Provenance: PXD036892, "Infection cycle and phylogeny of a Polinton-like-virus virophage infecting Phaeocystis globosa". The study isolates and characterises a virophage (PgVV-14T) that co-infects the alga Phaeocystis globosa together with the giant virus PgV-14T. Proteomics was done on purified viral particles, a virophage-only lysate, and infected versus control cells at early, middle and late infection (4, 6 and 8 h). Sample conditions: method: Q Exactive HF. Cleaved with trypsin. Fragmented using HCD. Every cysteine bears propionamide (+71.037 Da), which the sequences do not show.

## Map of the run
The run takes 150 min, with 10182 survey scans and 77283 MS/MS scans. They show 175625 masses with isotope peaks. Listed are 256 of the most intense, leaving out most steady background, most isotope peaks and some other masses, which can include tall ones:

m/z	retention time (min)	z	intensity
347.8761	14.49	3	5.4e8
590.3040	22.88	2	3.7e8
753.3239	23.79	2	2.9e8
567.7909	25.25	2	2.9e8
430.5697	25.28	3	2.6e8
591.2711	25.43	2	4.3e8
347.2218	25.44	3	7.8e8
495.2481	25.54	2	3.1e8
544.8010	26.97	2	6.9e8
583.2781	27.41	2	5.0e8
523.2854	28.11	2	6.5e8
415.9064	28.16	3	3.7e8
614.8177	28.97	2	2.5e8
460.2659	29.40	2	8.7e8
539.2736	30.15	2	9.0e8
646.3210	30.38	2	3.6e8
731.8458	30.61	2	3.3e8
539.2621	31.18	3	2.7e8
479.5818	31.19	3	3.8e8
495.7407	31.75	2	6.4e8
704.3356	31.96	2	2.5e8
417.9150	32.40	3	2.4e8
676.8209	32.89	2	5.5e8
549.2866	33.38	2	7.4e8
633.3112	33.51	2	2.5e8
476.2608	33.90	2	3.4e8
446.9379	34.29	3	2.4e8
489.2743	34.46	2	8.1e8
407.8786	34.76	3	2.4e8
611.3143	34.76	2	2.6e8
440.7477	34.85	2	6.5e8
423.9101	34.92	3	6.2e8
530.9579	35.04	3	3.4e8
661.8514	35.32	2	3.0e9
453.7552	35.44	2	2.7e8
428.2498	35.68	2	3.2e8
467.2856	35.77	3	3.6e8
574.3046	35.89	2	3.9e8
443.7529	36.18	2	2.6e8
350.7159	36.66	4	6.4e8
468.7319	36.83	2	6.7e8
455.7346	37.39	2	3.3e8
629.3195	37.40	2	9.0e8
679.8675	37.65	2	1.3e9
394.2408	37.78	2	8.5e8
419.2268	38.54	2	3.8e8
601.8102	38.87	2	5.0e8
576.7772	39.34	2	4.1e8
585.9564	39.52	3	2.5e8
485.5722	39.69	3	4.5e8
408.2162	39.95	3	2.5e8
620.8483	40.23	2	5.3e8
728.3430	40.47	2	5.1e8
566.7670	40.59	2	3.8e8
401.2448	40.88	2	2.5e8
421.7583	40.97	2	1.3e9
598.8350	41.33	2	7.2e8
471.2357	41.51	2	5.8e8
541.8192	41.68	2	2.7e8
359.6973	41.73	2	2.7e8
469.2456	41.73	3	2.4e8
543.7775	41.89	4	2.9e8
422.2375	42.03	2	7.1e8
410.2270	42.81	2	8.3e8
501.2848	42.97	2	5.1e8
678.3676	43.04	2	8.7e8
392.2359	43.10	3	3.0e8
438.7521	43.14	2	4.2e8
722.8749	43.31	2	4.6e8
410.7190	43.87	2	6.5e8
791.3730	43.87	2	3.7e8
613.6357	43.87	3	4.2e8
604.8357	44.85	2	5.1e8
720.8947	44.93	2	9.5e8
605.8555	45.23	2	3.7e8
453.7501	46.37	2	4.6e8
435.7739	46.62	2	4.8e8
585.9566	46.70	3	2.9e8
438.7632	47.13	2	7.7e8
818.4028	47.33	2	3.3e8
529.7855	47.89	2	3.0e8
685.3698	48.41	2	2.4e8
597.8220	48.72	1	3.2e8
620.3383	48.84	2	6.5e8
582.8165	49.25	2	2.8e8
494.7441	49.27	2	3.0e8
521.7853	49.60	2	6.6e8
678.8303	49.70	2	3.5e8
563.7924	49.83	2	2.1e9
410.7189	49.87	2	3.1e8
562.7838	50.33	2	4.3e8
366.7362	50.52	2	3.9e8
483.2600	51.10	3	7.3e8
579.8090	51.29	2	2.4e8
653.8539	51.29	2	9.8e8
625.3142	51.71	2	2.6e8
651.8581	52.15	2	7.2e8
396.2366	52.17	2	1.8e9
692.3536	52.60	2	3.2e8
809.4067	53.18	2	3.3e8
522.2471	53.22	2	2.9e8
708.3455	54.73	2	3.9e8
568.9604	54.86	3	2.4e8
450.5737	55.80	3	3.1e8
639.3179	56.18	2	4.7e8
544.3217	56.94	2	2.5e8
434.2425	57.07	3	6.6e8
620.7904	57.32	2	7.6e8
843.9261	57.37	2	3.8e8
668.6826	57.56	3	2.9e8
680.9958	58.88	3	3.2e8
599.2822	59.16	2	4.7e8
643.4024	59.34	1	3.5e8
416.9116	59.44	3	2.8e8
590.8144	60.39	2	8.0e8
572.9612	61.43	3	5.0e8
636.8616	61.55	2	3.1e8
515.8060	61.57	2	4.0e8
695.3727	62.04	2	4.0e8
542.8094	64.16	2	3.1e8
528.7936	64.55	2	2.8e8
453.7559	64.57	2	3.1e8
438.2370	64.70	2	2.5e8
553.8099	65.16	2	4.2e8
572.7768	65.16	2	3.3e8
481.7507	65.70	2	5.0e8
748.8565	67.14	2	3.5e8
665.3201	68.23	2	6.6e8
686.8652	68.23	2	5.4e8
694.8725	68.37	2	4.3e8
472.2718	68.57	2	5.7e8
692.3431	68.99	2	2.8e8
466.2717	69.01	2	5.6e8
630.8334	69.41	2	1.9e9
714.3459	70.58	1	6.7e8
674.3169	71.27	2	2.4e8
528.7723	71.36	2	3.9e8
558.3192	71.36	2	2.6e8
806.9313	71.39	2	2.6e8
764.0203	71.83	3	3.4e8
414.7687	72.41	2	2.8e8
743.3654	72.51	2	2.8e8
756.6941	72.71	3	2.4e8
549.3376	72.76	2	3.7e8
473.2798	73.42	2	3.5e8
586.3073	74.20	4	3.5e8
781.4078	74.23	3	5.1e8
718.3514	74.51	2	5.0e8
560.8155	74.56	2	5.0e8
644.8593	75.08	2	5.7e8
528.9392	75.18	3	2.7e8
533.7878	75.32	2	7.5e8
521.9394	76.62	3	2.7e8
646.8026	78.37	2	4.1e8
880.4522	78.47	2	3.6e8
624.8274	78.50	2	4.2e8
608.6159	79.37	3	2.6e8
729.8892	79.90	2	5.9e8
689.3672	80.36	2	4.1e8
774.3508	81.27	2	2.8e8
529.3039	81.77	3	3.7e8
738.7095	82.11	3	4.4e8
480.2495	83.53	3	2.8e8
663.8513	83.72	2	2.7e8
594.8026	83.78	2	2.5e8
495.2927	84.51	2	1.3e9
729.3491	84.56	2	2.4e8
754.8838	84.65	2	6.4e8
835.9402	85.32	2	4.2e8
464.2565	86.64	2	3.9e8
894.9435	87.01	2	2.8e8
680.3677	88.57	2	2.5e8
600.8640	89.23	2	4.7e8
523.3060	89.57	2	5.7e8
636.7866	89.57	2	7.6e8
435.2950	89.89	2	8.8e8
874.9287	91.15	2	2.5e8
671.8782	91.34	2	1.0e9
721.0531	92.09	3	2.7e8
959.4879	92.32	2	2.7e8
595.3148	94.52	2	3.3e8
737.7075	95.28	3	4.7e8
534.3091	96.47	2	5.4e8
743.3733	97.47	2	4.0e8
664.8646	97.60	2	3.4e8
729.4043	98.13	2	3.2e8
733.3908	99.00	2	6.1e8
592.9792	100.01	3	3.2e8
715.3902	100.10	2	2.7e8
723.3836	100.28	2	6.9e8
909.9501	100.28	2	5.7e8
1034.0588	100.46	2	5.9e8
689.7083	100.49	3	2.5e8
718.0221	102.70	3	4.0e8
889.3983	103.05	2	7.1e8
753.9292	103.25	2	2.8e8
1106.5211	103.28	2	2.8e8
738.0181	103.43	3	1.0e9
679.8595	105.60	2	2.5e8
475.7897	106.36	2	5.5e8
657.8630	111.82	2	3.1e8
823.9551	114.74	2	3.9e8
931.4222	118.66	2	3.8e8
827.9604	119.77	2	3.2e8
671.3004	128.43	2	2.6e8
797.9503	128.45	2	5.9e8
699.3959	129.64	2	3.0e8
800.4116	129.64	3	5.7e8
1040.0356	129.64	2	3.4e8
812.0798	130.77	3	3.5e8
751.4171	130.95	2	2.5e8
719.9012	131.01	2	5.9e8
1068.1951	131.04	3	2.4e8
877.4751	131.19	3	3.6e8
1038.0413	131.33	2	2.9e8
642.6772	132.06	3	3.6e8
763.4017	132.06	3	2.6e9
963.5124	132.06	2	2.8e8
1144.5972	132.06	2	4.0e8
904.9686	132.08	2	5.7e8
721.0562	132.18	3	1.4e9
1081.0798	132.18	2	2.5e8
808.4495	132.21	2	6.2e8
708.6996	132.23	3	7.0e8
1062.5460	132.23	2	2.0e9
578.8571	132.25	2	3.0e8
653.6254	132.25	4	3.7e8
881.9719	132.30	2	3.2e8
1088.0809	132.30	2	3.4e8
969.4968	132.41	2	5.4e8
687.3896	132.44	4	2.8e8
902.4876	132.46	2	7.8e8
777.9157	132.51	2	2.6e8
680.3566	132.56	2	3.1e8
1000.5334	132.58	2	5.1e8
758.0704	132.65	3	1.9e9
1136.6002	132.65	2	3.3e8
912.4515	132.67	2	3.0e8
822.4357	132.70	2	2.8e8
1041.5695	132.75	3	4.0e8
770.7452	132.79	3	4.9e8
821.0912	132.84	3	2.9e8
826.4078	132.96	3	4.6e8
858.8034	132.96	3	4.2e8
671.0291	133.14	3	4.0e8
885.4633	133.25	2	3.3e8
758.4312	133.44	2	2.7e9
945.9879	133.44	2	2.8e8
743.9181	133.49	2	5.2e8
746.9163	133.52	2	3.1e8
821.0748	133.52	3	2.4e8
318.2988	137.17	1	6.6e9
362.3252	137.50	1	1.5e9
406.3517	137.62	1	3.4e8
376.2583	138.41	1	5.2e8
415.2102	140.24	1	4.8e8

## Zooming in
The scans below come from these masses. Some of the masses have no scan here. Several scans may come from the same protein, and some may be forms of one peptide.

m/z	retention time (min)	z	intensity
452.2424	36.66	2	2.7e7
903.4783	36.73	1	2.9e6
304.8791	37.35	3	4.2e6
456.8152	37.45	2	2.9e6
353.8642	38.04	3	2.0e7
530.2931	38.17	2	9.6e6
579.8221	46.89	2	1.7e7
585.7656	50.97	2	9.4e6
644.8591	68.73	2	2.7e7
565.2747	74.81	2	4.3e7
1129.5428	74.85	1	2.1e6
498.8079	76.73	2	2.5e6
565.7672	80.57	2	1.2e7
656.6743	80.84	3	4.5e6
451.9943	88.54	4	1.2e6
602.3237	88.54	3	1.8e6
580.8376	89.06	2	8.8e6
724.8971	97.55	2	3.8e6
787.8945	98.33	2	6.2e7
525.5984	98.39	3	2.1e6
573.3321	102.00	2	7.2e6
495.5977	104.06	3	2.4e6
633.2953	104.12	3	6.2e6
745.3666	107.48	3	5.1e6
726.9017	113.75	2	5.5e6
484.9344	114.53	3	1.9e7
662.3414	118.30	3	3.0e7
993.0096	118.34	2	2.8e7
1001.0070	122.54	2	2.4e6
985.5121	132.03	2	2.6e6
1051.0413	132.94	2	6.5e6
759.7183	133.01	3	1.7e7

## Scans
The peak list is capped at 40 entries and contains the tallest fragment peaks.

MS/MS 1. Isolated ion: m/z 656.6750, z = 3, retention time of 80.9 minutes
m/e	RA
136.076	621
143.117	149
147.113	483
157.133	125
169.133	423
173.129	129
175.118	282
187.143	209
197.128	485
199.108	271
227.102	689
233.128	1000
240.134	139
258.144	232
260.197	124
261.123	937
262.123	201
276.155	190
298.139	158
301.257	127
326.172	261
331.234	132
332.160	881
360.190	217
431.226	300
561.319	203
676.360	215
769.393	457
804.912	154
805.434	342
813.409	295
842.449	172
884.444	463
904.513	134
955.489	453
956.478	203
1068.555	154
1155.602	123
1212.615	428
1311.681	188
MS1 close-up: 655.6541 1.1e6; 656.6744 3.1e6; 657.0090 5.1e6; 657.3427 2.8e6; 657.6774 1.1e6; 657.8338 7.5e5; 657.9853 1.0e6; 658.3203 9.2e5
Interpretation: VPYAPEVGSLAAHDATIEK
Estimated probability: 0.99
Matched peaks:
136.08 Y immonium
147.11 y1
169.13 a2
197.13 b2
199.11 internal PE-CO
227.10 internal PE
233.13 internal PY-CO
258.14 y2-H2O
261.12 internal PY
276.16 y2
298.14 internal APE
326.17 internal PEV
332.16 internal PYA
360.19 b3
431.23 b4
561.32 y5
676.36 y6
769.39 y15++
804.91 y16++
813.41 b8
884.44 y8
955.49 y9
1068.56 y10
1155.60 b12
1212.62 y12
1311.68 y13

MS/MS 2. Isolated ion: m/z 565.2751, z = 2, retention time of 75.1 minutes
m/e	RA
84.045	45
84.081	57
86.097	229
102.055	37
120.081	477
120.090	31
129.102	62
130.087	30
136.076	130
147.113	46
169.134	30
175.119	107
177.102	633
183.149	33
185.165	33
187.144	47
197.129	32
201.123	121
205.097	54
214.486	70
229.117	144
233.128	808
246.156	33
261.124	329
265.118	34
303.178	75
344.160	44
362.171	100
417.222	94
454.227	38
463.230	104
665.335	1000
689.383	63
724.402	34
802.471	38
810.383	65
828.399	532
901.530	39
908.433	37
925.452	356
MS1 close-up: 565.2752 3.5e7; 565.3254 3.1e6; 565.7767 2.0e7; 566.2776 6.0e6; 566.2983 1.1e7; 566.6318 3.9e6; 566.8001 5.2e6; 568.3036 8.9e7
Interpretation: GFPYTFNGAR
Estimated probability: 0.99
Matched peaks:
120.08 F immonium
136.08 Y immonium
175.12 y1
177.10 a2
205.10 b2
233.13 internal PY-CO
246.16 y2
261.12 internal PY
265.12 internal YT
303.18 y3
344.16 internal PYT-H2O
362.17 internal PYT
417.22 y4
454.23 y8-H2O++
463.23 y8++
665.34 y6
810.38 y7-H2O
828.40 y7
908.43 y8-NH3
925.45 y8

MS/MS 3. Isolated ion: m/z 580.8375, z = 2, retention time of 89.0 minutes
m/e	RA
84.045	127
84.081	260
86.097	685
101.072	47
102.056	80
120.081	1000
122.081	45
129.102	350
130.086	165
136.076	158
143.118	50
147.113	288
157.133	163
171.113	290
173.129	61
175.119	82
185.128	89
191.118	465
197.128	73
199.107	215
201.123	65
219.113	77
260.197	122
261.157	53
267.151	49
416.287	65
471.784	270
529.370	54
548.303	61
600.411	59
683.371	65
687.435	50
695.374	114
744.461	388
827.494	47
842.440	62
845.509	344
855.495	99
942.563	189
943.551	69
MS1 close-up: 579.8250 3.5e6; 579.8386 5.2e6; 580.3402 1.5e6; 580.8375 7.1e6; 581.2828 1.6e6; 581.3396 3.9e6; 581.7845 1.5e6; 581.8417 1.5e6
Interpretation: AFPTGSALGVLK
Estimated probability: 0.99
Matched peaks:
84.08 K-NH3 immonium
86.10 L/I immonium
120.08 F immonium
129.10 y1-H2O
130.09 y1-NH3
143.12 internal LG-CO
147.11 y1
157.13 internal AL-CO
171.11 internal LG
185.13 internal AL
191.12 a2
199.11 internal PT
219.11 b2
260.20 y2
416.29 y4
471.78 y10++
529.37 y5
600.41 y6
687.44 y7
744.46 y8
827.49 y9-H2O
845.51 y9
942.56 y10

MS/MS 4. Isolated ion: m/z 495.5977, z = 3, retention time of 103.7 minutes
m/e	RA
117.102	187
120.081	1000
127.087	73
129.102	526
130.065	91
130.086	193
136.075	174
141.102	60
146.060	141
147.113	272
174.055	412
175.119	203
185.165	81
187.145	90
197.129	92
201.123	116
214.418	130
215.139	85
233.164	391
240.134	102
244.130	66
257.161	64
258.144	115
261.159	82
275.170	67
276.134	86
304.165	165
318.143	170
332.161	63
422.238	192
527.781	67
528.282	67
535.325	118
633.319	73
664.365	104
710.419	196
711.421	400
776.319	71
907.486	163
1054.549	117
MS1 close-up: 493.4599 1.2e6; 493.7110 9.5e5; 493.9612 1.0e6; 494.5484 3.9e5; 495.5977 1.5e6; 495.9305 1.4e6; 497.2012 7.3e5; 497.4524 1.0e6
Interpretation: VW(+31.99)IFDKEIFQK
Estimated probability: 0.90
Matched peaks:
120.08 F immonium
129.10 y1-H2O
130.09 y1-NH3
147.11 y1
257.16 y2-H2O
258.14 y2-NH3
275.17 y2
318.14 b2
422.24 y3
527.78 y8++
528.28 y8++ M+1
535.33 y4
664.37 y5
907.49 y7
1054.55 y8

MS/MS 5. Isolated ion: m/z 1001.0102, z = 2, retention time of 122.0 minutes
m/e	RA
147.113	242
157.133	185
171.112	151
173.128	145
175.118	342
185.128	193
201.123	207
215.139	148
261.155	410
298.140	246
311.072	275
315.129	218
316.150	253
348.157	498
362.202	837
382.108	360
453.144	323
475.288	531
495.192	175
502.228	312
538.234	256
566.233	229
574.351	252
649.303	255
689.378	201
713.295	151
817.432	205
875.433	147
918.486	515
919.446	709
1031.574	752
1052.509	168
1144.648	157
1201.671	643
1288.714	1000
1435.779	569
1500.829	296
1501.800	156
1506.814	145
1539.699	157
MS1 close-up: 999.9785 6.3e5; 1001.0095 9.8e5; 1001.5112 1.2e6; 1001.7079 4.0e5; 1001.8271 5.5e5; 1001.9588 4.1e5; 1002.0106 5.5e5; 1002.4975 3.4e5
Interpretation: LAM(+31.99)M(+15.99)AFSGILTQDVITGGK
Estimated probability: 0.90
Matched peaks:
147.11 y1
157.13 a2
171.11 internal GI
185.13 b2
215.14 internal LT
261.16 y3
311.07 internal M(+31.99)M(+15.99)
348.16 b3
362.20 y4
382.11 internal AM(+31.99)M(+15.99)
453.14 internal AM(+31.99)M(+15.99)A
475.29 y5
495.19 b4
502.23 b5-CH4SO
538.23 a5
566.23 b5
574.35 y6
649.30 b6-CH4SO
689.38 y7
713.30 b6
817.43 y8
918.49 y9
1031.57 y10
1144.65 y11
1201.67 y12
1288.71 y13
1435.78 y14
1506.81 y15

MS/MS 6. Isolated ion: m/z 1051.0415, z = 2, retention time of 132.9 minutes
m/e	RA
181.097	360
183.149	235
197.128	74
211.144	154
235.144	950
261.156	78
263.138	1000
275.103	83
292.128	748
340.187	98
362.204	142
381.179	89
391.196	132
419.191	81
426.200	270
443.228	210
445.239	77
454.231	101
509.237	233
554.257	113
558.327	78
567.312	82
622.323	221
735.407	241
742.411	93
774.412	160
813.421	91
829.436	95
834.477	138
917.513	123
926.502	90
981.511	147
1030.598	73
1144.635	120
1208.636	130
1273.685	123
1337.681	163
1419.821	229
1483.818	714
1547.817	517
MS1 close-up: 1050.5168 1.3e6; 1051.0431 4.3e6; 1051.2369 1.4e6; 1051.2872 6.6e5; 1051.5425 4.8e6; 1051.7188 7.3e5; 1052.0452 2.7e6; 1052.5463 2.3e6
Interpretation: YVYQPIENLM(+15.99)VLLM(+15.99)TNK
Estimated probability: 0.99
Matched peaks:
183.15 internal PI-CO
211.14 internal PI
235.14 a2
261.16 y2
263.14 b2
292.13 internal YQ
340.19 internal PIE
362.20 y3
391.20 internal VYQ
426.20 b3
445.24 y4-CH4SO
454.23 internal PIEN
509.24 y4
554.26 b4
558.33 y5-CH4SO
567.31 internal PIENL
622.32 y5
735.41 y6
742.41 y13-CH4SO++
774.41 y13++
829.44 y14-H2O++
834.48 y7
917.51 y8-CH4SO
981.51 y8
1030.60 y9-CH4SO
1144.64 y10-CH4SO
1208.64 y10
1273.69 y11-CH4SO
1337.68 y11
1483.82 y13-CH4SO
1547.82 y13

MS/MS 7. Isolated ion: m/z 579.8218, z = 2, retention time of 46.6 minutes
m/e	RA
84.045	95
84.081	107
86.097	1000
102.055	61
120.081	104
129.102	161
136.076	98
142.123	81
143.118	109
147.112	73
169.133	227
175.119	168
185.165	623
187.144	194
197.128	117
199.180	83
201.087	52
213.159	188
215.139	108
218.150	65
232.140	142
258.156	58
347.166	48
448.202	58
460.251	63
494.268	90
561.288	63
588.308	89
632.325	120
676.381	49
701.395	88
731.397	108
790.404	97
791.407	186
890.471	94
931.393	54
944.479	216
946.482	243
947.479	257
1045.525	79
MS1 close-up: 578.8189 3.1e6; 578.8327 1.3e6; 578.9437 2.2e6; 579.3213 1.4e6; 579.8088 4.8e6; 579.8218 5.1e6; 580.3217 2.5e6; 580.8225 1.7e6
Interpretation: VLGGTVAIDDAK
Estimated probability: 0.99
Matched peaks:
84.08 K-NH3 immonium
86.10 L/I immonium
129.10 y1-H2O
147.11 y1
185.17 a2
213.16 b2
218.15 y2
448.20 y4
561.29 y5
632.33 y6
731.40 y7
946.48 y10
947.48 y10 M+1

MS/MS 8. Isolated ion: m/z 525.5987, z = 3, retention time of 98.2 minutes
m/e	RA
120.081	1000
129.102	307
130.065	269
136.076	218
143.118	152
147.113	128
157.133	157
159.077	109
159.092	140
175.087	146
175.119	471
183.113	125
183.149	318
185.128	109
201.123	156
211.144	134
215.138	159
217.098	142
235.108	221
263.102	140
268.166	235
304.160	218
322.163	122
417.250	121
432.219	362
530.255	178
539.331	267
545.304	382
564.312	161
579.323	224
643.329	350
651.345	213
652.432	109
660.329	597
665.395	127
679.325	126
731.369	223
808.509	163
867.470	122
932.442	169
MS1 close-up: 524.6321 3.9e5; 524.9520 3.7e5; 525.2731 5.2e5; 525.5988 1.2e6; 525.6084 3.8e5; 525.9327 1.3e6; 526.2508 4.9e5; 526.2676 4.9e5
Interpretation: FDPLGLGGSADLQER
Estimated probability: 0.99
Matched peaks:
120.08 F immonium
159.08 internal SA
175.12 y1
183.15 internal PL-CO
211.14 internal PL
235.11 a2
263.10 b2
268.17 internal PLG
304.16 y2
432.22 y3
530.26 b5
545.30 y4
660.33 y5
731.37 y6
932.44 y9

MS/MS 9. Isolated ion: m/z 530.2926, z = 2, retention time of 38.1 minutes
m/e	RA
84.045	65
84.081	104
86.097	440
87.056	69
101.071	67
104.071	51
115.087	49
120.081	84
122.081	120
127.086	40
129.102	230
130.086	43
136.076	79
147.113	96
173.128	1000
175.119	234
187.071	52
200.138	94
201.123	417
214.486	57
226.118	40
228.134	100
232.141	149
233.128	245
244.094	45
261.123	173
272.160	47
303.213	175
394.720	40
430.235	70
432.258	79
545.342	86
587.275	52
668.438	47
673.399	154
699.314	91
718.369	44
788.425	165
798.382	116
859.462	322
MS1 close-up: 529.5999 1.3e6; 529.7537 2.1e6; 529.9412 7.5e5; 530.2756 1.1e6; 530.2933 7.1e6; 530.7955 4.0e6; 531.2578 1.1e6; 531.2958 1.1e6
Interpretation: SLADQLEKR
Estimated probability: 0.99
Matched peaks:
84.05 E-H2O immonium
84.08 K-NH3 immonium
86.10 L/I immonium
101.07 Q immonium
173.13 a2
175.12 y1
187.07 internal AD
201.12 b2
244.09 internal DQ
272.16 b3
303.21 y2
394.72 y6++
430.24 y7++
432.26 y3
545.34 y4
673.40 y5
788.43 y6
859.46 y7

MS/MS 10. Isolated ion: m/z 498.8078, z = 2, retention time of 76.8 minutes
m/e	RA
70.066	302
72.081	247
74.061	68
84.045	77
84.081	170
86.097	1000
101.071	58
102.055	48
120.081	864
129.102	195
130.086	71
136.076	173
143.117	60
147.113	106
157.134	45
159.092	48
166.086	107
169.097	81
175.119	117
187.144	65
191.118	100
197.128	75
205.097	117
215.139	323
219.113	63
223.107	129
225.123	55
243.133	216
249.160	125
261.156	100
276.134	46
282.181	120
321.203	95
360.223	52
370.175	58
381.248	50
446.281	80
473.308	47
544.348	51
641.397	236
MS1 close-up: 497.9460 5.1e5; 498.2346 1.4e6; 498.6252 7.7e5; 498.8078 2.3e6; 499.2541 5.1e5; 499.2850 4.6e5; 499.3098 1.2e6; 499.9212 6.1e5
Interpretation: ELLPALVNK
Estimated probability: 0.99
Matched peaks:
70.07 P immonium
72.08 V immonium
84.05 E-H2O immonium
84.08 K-NH3 immonium
86.10 L/I immonium
102.06 a1
129.10 y1-H2O
130.09 y1-NH3
147.11 y1
169.10 internal PA
215.14 a2
225.12 b2-H2O
243.13 b2
261.16 y2
282.18 internal LPA
321.20 y6++
360.22 y3
381.25 internal PALV
473.31 y4
544.35 y5
641.40 y6

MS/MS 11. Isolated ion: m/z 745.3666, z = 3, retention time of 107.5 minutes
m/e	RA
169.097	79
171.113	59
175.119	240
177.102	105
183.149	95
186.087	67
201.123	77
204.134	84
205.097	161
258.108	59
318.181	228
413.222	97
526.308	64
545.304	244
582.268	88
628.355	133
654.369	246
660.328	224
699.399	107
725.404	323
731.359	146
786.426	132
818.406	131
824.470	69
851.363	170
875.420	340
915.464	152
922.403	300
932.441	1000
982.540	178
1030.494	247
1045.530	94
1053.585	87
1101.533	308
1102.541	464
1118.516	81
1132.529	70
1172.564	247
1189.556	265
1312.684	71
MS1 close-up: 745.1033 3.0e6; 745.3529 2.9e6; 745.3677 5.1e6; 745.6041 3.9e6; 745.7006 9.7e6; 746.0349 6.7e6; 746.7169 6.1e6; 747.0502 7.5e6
Compared with scan 8, this peptide measures about 659.30 Da heavier. Shared peaks include that scan's y1, y4, y5, y6 and y9. Shifted by that mass: scan 8's b2 to 922.40 (b8 here), b5 to 1189.56 (b11 here).
Interpretation: APGDYRFDPLGLGGSADLQER
Estimated probability: 0.99
Matched peaks:
169.10 b2
171.11 internal LG
175.12 y1
258.11 internal QE
545.30 y4
582.27 internal DYRF
660.33 y5
731.36 y6
818.41 y7
875.42 y8
922.40 b8
932.44 y9
1030.49 b20++
1045.53 y10
1102.54 y11
1132.53 b10
1189.56 b11
1312.68 y13

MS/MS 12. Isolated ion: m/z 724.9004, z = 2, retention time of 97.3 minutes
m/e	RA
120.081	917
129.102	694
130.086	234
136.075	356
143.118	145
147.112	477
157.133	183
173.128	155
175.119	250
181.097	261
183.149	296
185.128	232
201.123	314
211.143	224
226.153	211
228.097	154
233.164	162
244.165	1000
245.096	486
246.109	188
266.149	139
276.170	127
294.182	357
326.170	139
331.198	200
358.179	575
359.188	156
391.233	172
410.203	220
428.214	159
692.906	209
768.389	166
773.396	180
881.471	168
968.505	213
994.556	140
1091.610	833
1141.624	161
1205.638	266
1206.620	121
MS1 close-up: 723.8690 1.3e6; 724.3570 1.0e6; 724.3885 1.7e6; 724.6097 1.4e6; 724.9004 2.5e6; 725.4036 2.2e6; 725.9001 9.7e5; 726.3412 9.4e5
Interpretation: M(+15.99)RIENLLATFPK
Estimated probability: 0.90
Matched peaks:
120.08 F immonium
129.10 y1-H2O
130.09 y1-NH3
147.11 y1
226.15 y2-H2O
244.17 y2
391.23 y3
773.40 b6
1205.64 b10

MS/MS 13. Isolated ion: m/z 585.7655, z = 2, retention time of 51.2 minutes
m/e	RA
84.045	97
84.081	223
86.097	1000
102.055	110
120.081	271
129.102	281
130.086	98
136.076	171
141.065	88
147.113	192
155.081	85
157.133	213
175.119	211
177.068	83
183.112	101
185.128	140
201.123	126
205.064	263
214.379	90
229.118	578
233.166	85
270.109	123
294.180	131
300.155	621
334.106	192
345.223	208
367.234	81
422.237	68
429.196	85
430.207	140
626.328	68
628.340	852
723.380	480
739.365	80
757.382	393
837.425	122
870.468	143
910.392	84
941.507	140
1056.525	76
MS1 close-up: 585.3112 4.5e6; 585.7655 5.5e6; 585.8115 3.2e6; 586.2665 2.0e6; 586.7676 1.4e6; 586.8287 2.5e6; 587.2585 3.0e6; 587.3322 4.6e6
Interpretation: M(+15.99)GENPGFQFK
Estimated probability: 0.99
Matched peaks:
84.05 E-H2O immonium
84.08 K-NH3 immonium
102.06 E immonium
120.08 F immonium
129.10 y1-H2O
130.09 y1-NH3
141.07 b2-CH4SO
147.11 y1
177.07 a2
205.06 b2
270.11 b3-CH4SO
294.18 y2
334.11 b3
422.24 y3
430.21 internal PGFQ
626.33 y5
723.38 y6
837.43 y7

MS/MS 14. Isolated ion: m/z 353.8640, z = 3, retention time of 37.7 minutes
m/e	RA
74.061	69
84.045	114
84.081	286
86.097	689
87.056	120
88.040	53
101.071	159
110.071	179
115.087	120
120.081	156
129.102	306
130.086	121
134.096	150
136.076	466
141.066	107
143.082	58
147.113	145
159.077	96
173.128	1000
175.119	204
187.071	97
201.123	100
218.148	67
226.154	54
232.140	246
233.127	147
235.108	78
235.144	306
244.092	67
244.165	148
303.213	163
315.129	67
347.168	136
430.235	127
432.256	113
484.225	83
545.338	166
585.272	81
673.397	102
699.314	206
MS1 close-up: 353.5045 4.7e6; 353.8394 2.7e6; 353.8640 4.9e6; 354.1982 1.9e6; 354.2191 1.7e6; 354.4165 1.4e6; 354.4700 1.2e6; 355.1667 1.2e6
The same neutral mass as scan 9, in a different charge state and at about the same time. Recurring here: scan 9's b2, y1, y2, y3, y4, y5 and y7++.
Interpretation: SLADQLEKR
Estimated probability: 0.99
Matched peaks:
84.05 E-H2O immonium
84.08 K-NH3 immonium
86.10 L/I immonium
88.04 D immonium
101.07 Q immonium
173.13 a2
175.12 y1
201.12 b2
244.17 a3
303.21 y2
315.13 internal ADQ
430.24 y7++
432.26 y3
545.34 y4
673.40 y5

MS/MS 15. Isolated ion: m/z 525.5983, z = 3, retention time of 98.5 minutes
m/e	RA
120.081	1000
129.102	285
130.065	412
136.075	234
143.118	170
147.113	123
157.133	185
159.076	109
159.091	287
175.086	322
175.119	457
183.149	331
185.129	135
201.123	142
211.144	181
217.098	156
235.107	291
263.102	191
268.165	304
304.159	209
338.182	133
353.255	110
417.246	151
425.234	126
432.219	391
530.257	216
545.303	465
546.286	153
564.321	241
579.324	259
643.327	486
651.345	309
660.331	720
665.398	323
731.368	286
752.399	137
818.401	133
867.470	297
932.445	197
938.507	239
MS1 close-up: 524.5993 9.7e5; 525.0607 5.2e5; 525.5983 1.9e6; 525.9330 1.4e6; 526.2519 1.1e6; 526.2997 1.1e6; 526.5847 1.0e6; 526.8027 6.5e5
Same precursor as scan 8 and at about the same time. Shared peaks include scan 8's b5, y1, y2, y3, y4, y5, y6 and y9.
Interpretation: FDPLGLGGSADLQER
Estimated probability: 0.99
Matched peaks:
120.08 F immonium
159.08 internal SA
175.12 y1
183.15 internal PL-CO
211.14 internal PL
235.11 a2
263.10 b2
268.17 internal PLG
304.16 y2
432.22 y3
530.26 b5
545.30 y4
660.33 y5
731.37 y6
818.40 y7
932.45 y9

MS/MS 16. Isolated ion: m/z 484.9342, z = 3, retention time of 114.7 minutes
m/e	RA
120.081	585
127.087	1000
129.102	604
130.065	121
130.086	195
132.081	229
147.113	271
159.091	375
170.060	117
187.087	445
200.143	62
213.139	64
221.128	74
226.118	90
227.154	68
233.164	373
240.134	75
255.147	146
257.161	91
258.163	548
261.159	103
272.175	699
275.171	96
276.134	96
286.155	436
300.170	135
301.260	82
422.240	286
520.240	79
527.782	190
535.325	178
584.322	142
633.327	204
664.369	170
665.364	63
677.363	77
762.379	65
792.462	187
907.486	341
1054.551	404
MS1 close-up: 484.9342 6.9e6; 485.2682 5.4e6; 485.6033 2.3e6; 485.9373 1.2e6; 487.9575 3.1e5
Relative to scan 4, the neutral mass is about 31.99 Da lighter. The peaks in common include that scan's y1, y2, y3, y4, y5, y7, y8 and y8++. Shifted by that mass: scan 4's b2 to 286.16.
Interpretation: VWIFDKEIFQK
Estimated probability: 0.99
Matched peaks:
120.08 F immonium
129.10 y1-H2O
130.09 y1-NH3
147.11 y1
159.09 W immonium
233.16 internal IF-CO
257.16 y2-H2O
258.16 a2
261.16 internal IF
272.18 internal WI-CO
275.17 y2
276.13 internal FQ
286.16 b2
300.17 internal WI
422.24 y3
520.24 internal FDKE
527.78 y8++
535.33 y4
584.32 y9++
664.37 y5
677.36 y10++
792.46 y6
907.49 y7
1054.55 y8

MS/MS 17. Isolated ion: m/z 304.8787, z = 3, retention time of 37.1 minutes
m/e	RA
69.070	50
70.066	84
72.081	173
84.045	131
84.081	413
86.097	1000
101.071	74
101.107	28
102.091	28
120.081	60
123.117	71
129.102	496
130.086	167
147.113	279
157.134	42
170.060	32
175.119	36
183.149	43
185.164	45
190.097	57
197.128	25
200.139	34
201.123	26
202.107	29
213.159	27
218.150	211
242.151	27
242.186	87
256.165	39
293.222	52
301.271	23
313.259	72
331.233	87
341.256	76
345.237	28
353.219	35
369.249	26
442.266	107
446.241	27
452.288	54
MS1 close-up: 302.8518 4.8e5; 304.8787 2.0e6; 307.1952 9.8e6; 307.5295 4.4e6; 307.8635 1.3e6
Interpretation: LKVIQIAK
Estimated probability: 0.99
Matched peaks:
72.08 V immonium
84.05 Q-NH3 immonium
84.08 K-NH3 immonium
86.10 L/I immonium
101.07 Q immonium
101.11 K immonium
129.10 y1-H2O
130.09 y1-NH3
147.11 y1
185.16 internal VI-CO
200.14 y2-H2O
201.12 y2-NH3
213.16 internal VI
218.15 y2
242.15 internal IQ
242.19 b2
313.26 a3
331.23 y3
341.26 b3
442.27 y4-NH3

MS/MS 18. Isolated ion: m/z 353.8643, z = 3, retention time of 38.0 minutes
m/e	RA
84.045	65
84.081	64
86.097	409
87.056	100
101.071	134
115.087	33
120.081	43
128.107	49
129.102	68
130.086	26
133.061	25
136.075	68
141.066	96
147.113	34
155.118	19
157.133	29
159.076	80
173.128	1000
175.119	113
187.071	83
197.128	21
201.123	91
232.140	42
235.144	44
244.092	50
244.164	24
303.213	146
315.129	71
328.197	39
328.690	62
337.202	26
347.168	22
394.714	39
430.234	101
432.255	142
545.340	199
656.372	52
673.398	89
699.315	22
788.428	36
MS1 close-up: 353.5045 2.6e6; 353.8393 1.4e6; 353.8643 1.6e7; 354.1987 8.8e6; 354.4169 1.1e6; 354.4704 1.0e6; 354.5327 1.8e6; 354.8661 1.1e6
Same neutral mass as scan 9, in a different charge state and at about the same time. Shared peaks include scan 9's y1, y2, y3, y4, y5, y6, y6++ and y7++.
Interpretation: SLADQLEKR
Estimated probability: 0.99
Matched peaks:
84.05 E-H2O immonium
84.08 K-NH3 immonium
86.10 L/I immonium
101.07 Q immonium
159.08 internal AD-CO
173.13 a2
175.12 y1
187.07 internal AD
201.12 b2
244.09 internal DQ
244.16 a3
303.21 y2
315.13 internal ADQ
328.20 y5-H2O++
328.69 y5-NH3++
337.20 y5++
394.71 y6++
430.23 y7++
432.26 y3
545.34 y4
656.37 y5-NH3
673.40 y5
788.43 y6

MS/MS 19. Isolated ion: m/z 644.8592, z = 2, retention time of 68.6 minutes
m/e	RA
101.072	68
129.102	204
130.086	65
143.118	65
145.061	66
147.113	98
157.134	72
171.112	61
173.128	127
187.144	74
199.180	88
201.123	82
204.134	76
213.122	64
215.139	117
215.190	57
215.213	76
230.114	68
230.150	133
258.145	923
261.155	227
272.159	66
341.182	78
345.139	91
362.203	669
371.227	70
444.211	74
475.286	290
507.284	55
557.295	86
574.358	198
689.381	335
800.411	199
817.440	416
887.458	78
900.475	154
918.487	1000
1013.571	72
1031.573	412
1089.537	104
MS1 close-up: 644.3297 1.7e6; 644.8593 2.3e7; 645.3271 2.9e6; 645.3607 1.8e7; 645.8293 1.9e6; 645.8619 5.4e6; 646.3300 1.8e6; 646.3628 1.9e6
Relative to scan 5, this peptide measures about 712.30 Da lighter. Shared peaks include that scan's y3, y4, y5, y6, y7, y8, y9 and y10.
Interpretation: SGILTQDVITGGK
Estimated probability: 0.99
Matched peaks:
101.07 Q immonium
129.10 y1-H2O
130.09 y1-NH3
143.12 internal GI-CO
145.06 b2
147.11 y1
171.11 internal GI
187.14 internal LT-CO
204.13 y2
215.14 internal LT
230.11 internal TQ
230.15 a3
258.15 b3
261.16 y3
272.16 internal ITG
345.14 internal TQD
362.20 y4
371.23 b4
444.21 internal TQDV
475.29 y5
507.28 y10-H2O++
574.36 y6
689.38 y7
800.41 y8-NH3
817.44 y8
900.48 y9-H2O
918.49 y9
1031.57 y10

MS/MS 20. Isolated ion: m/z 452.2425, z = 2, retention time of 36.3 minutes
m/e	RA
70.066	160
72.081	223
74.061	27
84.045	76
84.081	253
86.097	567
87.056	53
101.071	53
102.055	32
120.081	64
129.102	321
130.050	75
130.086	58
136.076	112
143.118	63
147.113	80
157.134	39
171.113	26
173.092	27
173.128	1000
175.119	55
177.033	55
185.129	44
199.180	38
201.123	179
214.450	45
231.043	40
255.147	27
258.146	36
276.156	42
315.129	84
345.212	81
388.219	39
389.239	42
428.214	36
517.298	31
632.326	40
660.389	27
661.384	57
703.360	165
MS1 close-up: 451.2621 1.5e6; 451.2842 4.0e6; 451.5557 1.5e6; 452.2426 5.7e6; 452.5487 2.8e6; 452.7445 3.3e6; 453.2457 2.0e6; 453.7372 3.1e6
Compared with scan 14, the neutral mass is about 156.10 Da lighter. The peaks in common include scan 14's b2. Moved by the same mass: that scan's y2 to 147.11 (y1 here), y3 to 276.16 (y2 here), y4 to 389.24 (y3 here), y5 to 517.30 (y4 here).
Interpretation: SLADQLEK
Estimated probability: 0.99
Matched peaks:
84.05 E-H2O immonium
84.08 K-NH3 immonium
86.10 L/I immonium
101.07 Q immonium
102.06 E immonium
129.10 y1-H2O
130.09 y1-NH3
147.11 y1
157.13 internal LA-CO
173.13 a2
185.13 internal LA
201.12 b2
258.15 y2-H2O
276.16 y2
315.13 internal ADQ
389.24 y3
428.21 internal LADQ
517.30 y4
632.33 y5
703.36 y6

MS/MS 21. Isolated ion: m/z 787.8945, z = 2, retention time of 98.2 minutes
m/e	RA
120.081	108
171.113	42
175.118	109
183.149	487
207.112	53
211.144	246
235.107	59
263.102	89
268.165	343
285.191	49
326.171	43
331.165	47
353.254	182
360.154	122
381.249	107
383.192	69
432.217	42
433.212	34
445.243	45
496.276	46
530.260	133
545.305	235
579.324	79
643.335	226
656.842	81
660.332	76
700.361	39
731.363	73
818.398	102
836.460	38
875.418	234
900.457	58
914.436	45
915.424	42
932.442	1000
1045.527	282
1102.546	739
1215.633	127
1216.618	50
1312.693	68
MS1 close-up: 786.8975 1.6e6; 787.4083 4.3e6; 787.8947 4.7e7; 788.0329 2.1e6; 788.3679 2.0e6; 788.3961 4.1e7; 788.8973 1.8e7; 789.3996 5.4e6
The same neutral mass as scan 8, in a different charge state and at about the same time. Recurring here: scan 8's b2, b5, y1, y3, y4, y5, y6 and y9.
Interpretation: FDPLGLGGSADLQER
Estimated probability: 0.99
Matched peaks:
120.08 F immonium
171.11 internal LG
175.12 y1
183.15 internal PL-CO
211.14 internal PL
235.11 a2
263.10 b2
268.17 internal PLG
326.17 internal DPL
360.15 b3
381.25 internal PLGL
383.19 internal DPLG
432.22 y3
530.26 b5
545.31 y4
643.34 b6
656.84 y13++
660.33 y5
700.36 b7
731.36 y6
818.40 y7
875.42 y8
914.44 y9-H2O
915.42 y9-NH3
932.44 y9
1045.53 y10
1102.55 y11
1215.63 y12
1312.69 y13

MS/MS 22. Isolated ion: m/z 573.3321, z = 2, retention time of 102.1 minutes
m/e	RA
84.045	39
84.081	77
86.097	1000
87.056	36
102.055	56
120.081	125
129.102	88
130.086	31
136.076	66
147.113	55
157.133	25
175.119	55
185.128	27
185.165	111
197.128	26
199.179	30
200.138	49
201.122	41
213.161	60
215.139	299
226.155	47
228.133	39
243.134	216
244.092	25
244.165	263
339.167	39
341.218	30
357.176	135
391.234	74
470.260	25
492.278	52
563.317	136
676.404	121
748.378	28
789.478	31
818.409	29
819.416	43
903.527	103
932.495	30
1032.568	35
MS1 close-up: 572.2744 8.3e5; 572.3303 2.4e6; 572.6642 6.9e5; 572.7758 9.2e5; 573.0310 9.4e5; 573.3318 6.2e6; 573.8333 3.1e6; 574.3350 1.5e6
Against scan 12, this peptide measures about 303.14 Da lighter. Recurring here: that scan's y1, y2 and y3. Moved by the same mass: scan 12's b6 to 470.26 (b4 here).
Interpretation: IENLLATFPK
Estimated probability: 0.99
Matched peaks:
84.05 E-H2O immonium
84.08 K-NH3 immonium
86.10 L/I immonium
87.06 N immonium
102.06 E immonium
120.08 F immonium
129.10 y1-H2O
130.09 y1-NH3
147.11 y1
157.13 internal LA-CO
185.13 internal LA
200.14 internal NL-CO
215.14 a2
226.16 y2-H2O
228.13 internal NL
243.13 b2
244.09 internal EN
244.17 y2
339.17 b3-H2O
341.22 internal NLL
357.18 b3
391.23 y3
470.26 b4
492.28 y4
563.32 y5
676.40 y6
789.48 y7
903.53 y8
1032.57 y9

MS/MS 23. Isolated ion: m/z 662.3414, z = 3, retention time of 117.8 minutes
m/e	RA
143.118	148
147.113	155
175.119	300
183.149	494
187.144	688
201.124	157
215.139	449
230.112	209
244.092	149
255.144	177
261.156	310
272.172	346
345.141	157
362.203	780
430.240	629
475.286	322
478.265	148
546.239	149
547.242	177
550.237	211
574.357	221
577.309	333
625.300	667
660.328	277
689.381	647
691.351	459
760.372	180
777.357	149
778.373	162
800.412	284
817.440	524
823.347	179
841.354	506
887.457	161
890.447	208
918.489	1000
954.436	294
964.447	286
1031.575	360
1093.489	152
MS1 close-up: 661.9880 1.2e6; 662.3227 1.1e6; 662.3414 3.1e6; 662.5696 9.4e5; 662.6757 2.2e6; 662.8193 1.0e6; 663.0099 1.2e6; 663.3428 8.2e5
Against scan 5, this peptide measures about 16.00 Da lighter. Shared peaks include scan 5's y3, y4, y5, y6, y7, y8, y9 and y10. Shifted by that mass: that scan's b5 to 550.24.
Interpretation: LAM(+15.99)M(+15.99)AFSGILTQDVITGGK
Estimated probability: 0.99
Matched peaks:
147.11 y1
187.14 internal LT-CO
215.14 internal LT
230.11 internal TQ
244.09 internal QD
261.16 y3
345.14 internal TQD
362.20 y4
475.29 y5
550.24 b5
574.36 y6
689.38 y7
777.36 b8-CH4SO
800.41 y8-NH3
817.44 y8
823.35 b8-H2O
841.35 b8
890.45 b9-CH4SO
918.49 y9
954.44 b9
1031.58 y10

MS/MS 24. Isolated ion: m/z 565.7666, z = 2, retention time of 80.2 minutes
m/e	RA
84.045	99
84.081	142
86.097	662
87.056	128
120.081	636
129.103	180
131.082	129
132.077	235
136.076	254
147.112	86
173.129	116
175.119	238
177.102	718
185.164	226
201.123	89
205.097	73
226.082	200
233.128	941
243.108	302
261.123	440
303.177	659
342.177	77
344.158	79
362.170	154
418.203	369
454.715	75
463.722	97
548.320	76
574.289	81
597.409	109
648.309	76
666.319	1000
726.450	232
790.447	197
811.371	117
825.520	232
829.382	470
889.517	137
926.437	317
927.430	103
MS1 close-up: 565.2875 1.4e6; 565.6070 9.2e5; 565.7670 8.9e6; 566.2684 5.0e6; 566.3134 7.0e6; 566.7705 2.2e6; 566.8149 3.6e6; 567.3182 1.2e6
Compared with scan 2, the neutral mass is about 0.98 Da heavier. Recurring here: scan 2's b2, y1 and y3. Shifted by that mass, divided by the ion's charge: scan 2's y4 to 418.20, y6 to 666.32, y7 to 829.38, y8 to 926.44, y8++ to 463.72.
Interpretation: GFPYTFN(+0.98)GAR
Estimated probability: 0.99
Matched peaks:
120.08 F immonium
136.08 Y immonium
175.12 y1
177.10 a2
205.10 b2
233.13 internal PY-CO
261.12 internal PY
303.18 y3
344.16 internal PYT-H2O
362.17 internal PYT
418.20 y4
454.72 y8-H2O++
463.72 y8++
648.31 y6-H2O
666.32 y6
811.37 y7-H2O
829.38 y7
926.44 y8

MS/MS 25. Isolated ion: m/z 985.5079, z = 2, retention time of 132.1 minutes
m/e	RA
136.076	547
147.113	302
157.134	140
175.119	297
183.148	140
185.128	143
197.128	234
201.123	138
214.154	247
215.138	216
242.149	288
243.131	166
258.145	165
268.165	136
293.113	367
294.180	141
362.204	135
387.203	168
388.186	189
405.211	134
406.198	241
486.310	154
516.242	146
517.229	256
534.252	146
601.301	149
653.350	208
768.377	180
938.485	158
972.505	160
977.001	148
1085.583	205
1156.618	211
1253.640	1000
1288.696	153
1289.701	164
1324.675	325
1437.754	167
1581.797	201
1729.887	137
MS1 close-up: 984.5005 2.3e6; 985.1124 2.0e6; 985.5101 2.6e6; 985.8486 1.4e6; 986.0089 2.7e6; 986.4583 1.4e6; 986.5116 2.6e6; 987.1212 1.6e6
Interpretation: LAMM(+15.99)AFSGILTQDVITGGK selected as M+1
Estimated probability: 0.35
Alternatives: LAM(+15.99)MAFSGILTQDVITGGK selected as M+1 0.15; none of these 0.50
The site of the modification is ambiguous.
Matched peaks, assuming the first:
147.11 y1
157.13 a2
185.13 b2
362.20 y4
1288.70 y13
1289.70 y13 M+1

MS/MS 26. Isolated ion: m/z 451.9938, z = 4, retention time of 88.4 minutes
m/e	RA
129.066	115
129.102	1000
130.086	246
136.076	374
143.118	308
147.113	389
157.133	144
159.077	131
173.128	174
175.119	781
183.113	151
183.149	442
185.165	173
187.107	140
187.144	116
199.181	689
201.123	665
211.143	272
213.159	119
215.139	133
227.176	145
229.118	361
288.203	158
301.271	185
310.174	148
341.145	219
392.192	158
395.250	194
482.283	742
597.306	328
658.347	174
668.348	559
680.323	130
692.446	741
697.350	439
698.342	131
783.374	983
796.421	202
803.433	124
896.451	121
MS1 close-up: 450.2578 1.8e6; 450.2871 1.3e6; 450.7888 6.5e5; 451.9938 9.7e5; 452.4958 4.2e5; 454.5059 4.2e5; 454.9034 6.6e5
Interpretation: DLKPENVLIDADGHIR
Estimated probability: 0.99
Matched peaks:
175.12 y1
185.17 internal VL-CO
199.18 internal LI-CO
201.12 a2
213.16 internal VL
227.18 internal LI
229.12 b2
288.20 y2
341.15 internal PEN
392.19 y7++
482.28 y4
597.31 y5
668.35 y6
680.32 b6-NH3
697.35 b6
783.37 y7
796.42 b7
896.45 y8

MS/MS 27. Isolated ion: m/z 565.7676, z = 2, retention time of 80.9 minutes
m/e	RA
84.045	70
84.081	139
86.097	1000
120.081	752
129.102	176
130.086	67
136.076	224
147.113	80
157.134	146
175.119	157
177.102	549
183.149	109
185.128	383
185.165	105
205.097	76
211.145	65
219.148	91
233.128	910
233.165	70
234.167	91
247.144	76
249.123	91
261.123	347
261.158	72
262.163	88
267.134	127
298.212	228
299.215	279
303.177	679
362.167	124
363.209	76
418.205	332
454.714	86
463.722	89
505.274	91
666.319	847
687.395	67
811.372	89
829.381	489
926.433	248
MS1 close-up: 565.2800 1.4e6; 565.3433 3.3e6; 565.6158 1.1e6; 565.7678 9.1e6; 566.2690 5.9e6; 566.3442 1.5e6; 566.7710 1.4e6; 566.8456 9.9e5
The same precursor as scan 24. Recurring here: scan 24's b2, y1, y3, y4, y6, y7, y8 and y8++.
Interpretation: GFPYTFN(+0.98)GAR
Estimated probability: 0.99
Matched peaks:
120.08 F immonium
136.08 Y immonium
175.12 y1
177.10 a2
205.10 b2
233.13 internal PY-CO
249.12 internal TF
261.12 internal PY
303.18 y3
418.21 y4
454.71 y8-H2O++
463.72 y8++
666.32 y6
811.37 y7-H2O
829.38 y7
926.43 y8

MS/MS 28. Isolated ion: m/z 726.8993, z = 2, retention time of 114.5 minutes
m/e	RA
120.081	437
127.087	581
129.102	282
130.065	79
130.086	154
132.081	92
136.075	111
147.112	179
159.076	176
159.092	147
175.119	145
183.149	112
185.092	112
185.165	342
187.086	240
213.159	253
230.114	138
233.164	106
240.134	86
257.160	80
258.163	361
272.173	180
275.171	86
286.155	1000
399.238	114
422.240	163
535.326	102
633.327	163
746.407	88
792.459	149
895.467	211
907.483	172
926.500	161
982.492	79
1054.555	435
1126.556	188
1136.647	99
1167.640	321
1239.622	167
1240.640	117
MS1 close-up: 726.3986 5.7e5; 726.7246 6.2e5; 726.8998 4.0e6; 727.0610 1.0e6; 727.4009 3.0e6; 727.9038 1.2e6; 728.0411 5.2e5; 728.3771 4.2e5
Same neutral mass as scan 16, at another charge and at about the same time. Recurring here: scan 16's b2, y1, y2, y3, y4, y6, y7 and y8.
Interpretation: VWIFDKEIFQK
Estimated probability: 0.99
Matched peaks:
120.08 F immonium
129.10 y1-H2O
130.09 y1-NH3
147.11 y1
159.09 W immonium
257.16 y2-H2O
258.16 a2
275.17 y2
286.16 b2
399.24 b3
422.24 y3
535.33 y4
792.46 y6
907.48 y7
1054.56 y8
1167.64 y9

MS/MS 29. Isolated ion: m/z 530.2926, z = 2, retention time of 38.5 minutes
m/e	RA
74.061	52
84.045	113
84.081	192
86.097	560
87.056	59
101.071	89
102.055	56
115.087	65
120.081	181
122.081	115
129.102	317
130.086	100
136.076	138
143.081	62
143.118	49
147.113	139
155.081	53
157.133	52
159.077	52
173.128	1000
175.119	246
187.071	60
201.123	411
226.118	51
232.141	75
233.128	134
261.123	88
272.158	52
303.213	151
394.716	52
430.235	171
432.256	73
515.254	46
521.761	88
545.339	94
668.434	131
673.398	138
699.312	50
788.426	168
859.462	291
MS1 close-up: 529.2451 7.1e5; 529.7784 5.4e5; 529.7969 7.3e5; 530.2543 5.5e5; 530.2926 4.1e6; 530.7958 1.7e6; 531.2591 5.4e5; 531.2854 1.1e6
Same precursor as scan 9 and at about the same time. Shared peaks include that scan's y2, y3, y4, y5, y6, y6++, y7 and y7++.
Interpretation: SLADQLEKR
Estimated probability: 0.99
Matched peaks:
84.05 E-H2O immonium
84.08 K-NH3 immonium
86.10 L/I immonium
101.07 Q immonium
102.06 E immonium
159.08 internal AD-CO
173.13 a2
175.12 y1
187.07 internal AD
201.12 b2
272.16 b3
303.21 y2
394.72 y6++
430.24 y7++
432.26 y3
545.34 y4
673.40 y5
788.43 y6
859.46 y7

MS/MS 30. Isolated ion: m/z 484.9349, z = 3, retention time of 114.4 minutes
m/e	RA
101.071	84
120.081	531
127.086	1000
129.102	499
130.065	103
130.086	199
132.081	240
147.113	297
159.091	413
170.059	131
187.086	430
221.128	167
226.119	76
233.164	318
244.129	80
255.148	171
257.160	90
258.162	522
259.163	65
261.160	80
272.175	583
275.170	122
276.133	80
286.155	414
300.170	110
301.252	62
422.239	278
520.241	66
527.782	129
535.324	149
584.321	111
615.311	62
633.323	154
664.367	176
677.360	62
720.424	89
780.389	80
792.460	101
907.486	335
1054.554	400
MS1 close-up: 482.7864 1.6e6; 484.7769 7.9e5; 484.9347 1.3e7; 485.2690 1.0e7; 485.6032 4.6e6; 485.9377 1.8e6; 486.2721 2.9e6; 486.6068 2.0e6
Same neutral mass as scan 28, at another charge and at about the same time. Recurring here: scan 28's b2, y1, y2, y3, y4, y6, y7 and y8.
Interpretation: VWIFDKEIFQK
Estimated probability: 0.99
Matched peaks:
101.07 Q immonium
120.08 F immonium
129.10 y1-H2O
130.09 y1-NH3
147.11 y1
159.09 W immonium
233.16 internal IF-CO
244.13 internal DK
257.16 y2-H2O
258.16 a2
261.16 internal IF
272.18 internal WI-CO
275.17 y2
276.13 internal FQ
286.16 b2
300.17 internal WI
422.24 y3
520.24 internal FDKE
527.78 y8++
535.32 y4
584.32 y9++
664.37 y5
677.36 y10++
792.46 y6
907.49 y7
1054.55 y8

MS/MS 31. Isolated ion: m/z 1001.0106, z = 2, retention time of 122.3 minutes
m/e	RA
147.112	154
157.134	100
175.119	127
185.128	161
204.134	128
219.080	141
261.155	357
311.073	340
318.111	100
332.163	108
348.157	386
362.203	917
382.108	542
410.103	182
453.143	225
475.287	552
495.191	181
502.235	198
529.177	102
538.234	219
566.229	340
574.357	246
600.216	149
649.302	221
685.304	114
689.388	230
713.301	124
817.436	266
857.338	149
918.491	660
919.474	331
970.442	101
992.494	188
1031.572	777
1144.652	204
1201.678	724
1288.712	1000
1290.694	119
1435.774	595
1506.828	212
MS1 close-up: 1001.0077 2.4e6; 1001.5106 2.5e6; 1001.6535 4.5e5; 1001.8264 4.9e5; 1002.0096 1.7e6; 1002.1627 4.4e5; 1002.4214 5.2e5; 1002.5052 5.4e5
The same precursor as scan 5 and at about the same time. Shared peaks include that scan's y8, y9, y10, y11, y12, y13, y14 and y15.
Interpretation: LAM(+31.99)M(+15.99)AFSGILTQDVITGGK
Estimated probability: 0.90
Matched peaks:
147.11 y1
157.13 a2
185.13 b2
204.13 y2
219.08 internal M(+15.99)A
261.16 y3
311.07 internal M(+31.99)M(+15.99)
348.16 b3
362.20 y4
382.11 internal AM(+31.99)M(+15.99)
453.14 internal AM(+31.99)M(+15.99)A
475.29 y5
495.19 b4
502.24 b5-CH4SO
529.18 internal M(+31.99)M(+15.99)AF
538.23 a5
566.23 b5
574.36 y6
649.30 b6-CH4SO
685.30 a6
689.39 y7
713.30 b6
817.44 y8
918.49 y9
970.44 b9
992.49 precursor-NH3++
1031.57 y10
1144.65 y11
1201.68 y12
1288.71 y13
1435.77 y14
1506.83 y15

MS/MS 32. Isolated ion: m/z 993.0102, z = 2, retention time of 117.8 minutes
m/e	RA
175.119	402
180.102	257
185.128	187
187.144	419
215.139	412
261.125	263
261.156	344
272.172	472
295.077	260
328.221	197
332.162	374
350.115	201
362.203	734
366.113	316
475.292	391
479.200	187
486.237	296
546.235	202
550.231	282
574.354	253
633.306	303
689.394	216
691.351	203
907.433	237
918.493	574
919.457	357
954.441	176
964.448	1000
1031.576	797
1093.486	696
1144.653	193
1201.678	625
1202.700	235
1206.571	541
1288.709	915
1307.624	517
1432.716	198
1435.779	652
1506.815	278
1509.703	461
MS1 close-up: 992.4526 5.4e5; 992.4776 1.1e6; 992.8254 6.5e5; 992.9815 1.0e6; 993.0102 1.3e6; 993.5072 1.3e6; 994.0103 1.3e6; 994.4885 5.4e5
Same neutral mass as scan 23, in a different charge state and at about the same time. Recurring here: that scan's b5, b9, y3, y4, y5, y6, y9 and y10.
Interpretation: LAM(+15.99)M(+15.99)AFSGILTQDVITGGK
Estimated probability: 0.99
Matched peaks:
185.13 b2
187.14 internal LT-CO
215.14 internal LT
261.16 y3
295.08 internal M(+15.99)M(+15.99)
328.22 internal ILT
332.16 b3
362.20 y4
366.11 internal AM(+15.99)M(+15.99)
475.29 y5
479.20 b4
486.24 b5-CH4SO
550.23 b5
574.35 y6
633.31 b6-CH4SO
918.49 y9
954.44 b9
1031.58 y10
1144.65 y11
1201.68 y12
1288.71 y13
1435.78 y14
1506.82 y15

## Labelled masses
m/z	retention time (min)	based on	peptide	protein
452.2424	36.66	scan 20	SLADQLEK	rps3
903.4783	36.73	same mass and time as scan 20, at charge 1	SLADQLEK	rps3
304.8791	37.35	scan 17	LKVIQIAK	rps3
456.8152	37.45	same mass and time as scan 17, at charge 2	LKVIQIAK	rps3
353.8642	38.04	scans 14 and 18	SLADQLEKR	rps3
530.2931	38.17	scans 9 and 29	SLADQLEKR	rps3
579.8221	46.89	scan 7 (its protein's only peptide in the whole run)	VLGGTVAIDDAK	Phytanoyl-CoA dioxygenase (A0A7S0ETE4) (rests on one peptide)
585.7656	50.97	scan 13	M(+15.99)GENPGFQFK	Coatomer subunit delta (A0A7S0HCE8)
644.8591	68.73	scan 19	SGILTQDVITGGK	Uncharacterized protein (A0A7S0EXK0)
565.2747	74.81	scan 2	GFPYTFNGAR	Uncharacterized protein (A0A7S0EXK0)
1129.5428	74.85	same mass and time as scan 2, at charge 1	GFPYTFNGAR	Uncharacterized protein (A0A7S0EXK0)
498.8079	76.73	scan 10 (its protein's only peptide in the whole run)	ELLPALVNK	CCAAT-binding factor domain-containing protein (A0A7S0EVM5) (rests on one peptide)
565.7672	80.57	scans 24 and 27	GFPYTFN(+0.98)GAR	Uncharacterized protein (A0A7S0EXK0)
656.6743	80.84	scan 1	VPYAPEVGSLAAHDATIEK	Uncharacterized protein (A0A7S0EXK0)
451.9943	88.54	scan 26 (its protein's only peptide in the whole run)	DLKPENVLIDADGHIR	Protein kinase domain-containing protein (A0A7S0HJF8) (rests on one peptide)
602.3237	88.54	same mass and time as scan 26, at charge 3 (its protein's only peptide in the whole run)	DLKPENVLIDADGHIR	Protein kinase domain-containing protein (A0A7S0HJF8) (rests on one peptide)
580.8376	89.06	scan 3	AFPTGSALGVLK	Coatomer subunit delta (A0A7S0HCE8)
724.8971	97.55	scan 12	M(+15.99)RIENLLATFPK	Coatomer subunit delta (A0A7S0HCE8)
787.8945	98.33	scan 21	FDPLGLGGSADLQER	Uncharacterized protein (A0A7S0EXK0)
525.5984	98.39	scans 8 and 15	FDPLGLGGSADLQER	Uncharacterized protein (A0A7S0EXK0)
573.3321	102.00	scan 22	IENLLATFPK	Coatomer subunit delta (A0A7S0HCE8)
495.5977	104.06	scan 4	VW(+31.99)IFDKEIFQK	rps3
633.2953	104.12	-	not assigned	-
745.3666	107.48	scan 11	APGDYRFDPLGLGGSADLQER	Uncharacterized protein (A0A7S0EXK0)
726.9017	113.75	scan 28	VWIFDKEIFQK	rps3
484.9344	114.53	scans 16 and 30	VWIFDKEIFQK	rps3
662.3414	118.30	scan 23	LAM(+15.99)M(+15.99)AFSGILTQDVITGGK	Uncharacterized protein (A0A7S0EXK0)
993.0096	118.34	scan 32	LAM(+15.99)M(+15.99)AFSGILTQDVITGGK	Uncharacterized protein (A0A7S0EXK0)
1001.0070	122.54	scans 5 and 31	LAM(+31.99)M(+15.99)AFSGILTQDVITGGK	Uncharacterized protein (A0A7S0EXK0)
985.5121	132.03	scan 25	LAMM(+15.99)AFSGILTQDVITGGK selected as M+1 (only a guess)	Uncharacterized protein (A0A7S0EXK0), if the peptide is right
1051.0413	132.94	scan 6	YVYQPIENLM(+15.99)VLLM(+15.99)TNK	Coatomer subunit delta (A0A7S0HCE8)
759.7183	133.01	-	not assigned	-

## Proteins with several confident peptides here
- Scans 1, 2, 5, 8, 11, 15, 19, 21, 23, 24, 27, 31 and 32: 6 peptides of Uncharacterized protein (PANT1444_LOCUS13076, A0A7S0EXK0, Phaeocystis antarctica). These scans cover residues 107-125, 158-178 and 185-213 of its 240 residues. Scan 25 may belong here too.
- Scans 3, 6, 12, 13 and 22: 5 peptides of Coatomer subunit delta (PANT1444_LOCUS1412, A0A7S0HCE8, Phaeocystis antarctica). These scans cover residues 27-38, 56-72, 336-345 and 369-380 of its 528 residues.
- Scans 4, 9, 14, 16, 17, 18, 20, 28, 29 and 30: 4 peptides of Small ribosomal subunit protein uS3c (rps3, A0A891ZMS3, Phaeocystis globosa). These scans cover residues 109-116, 127-135 and 208-218 of its 218 residues.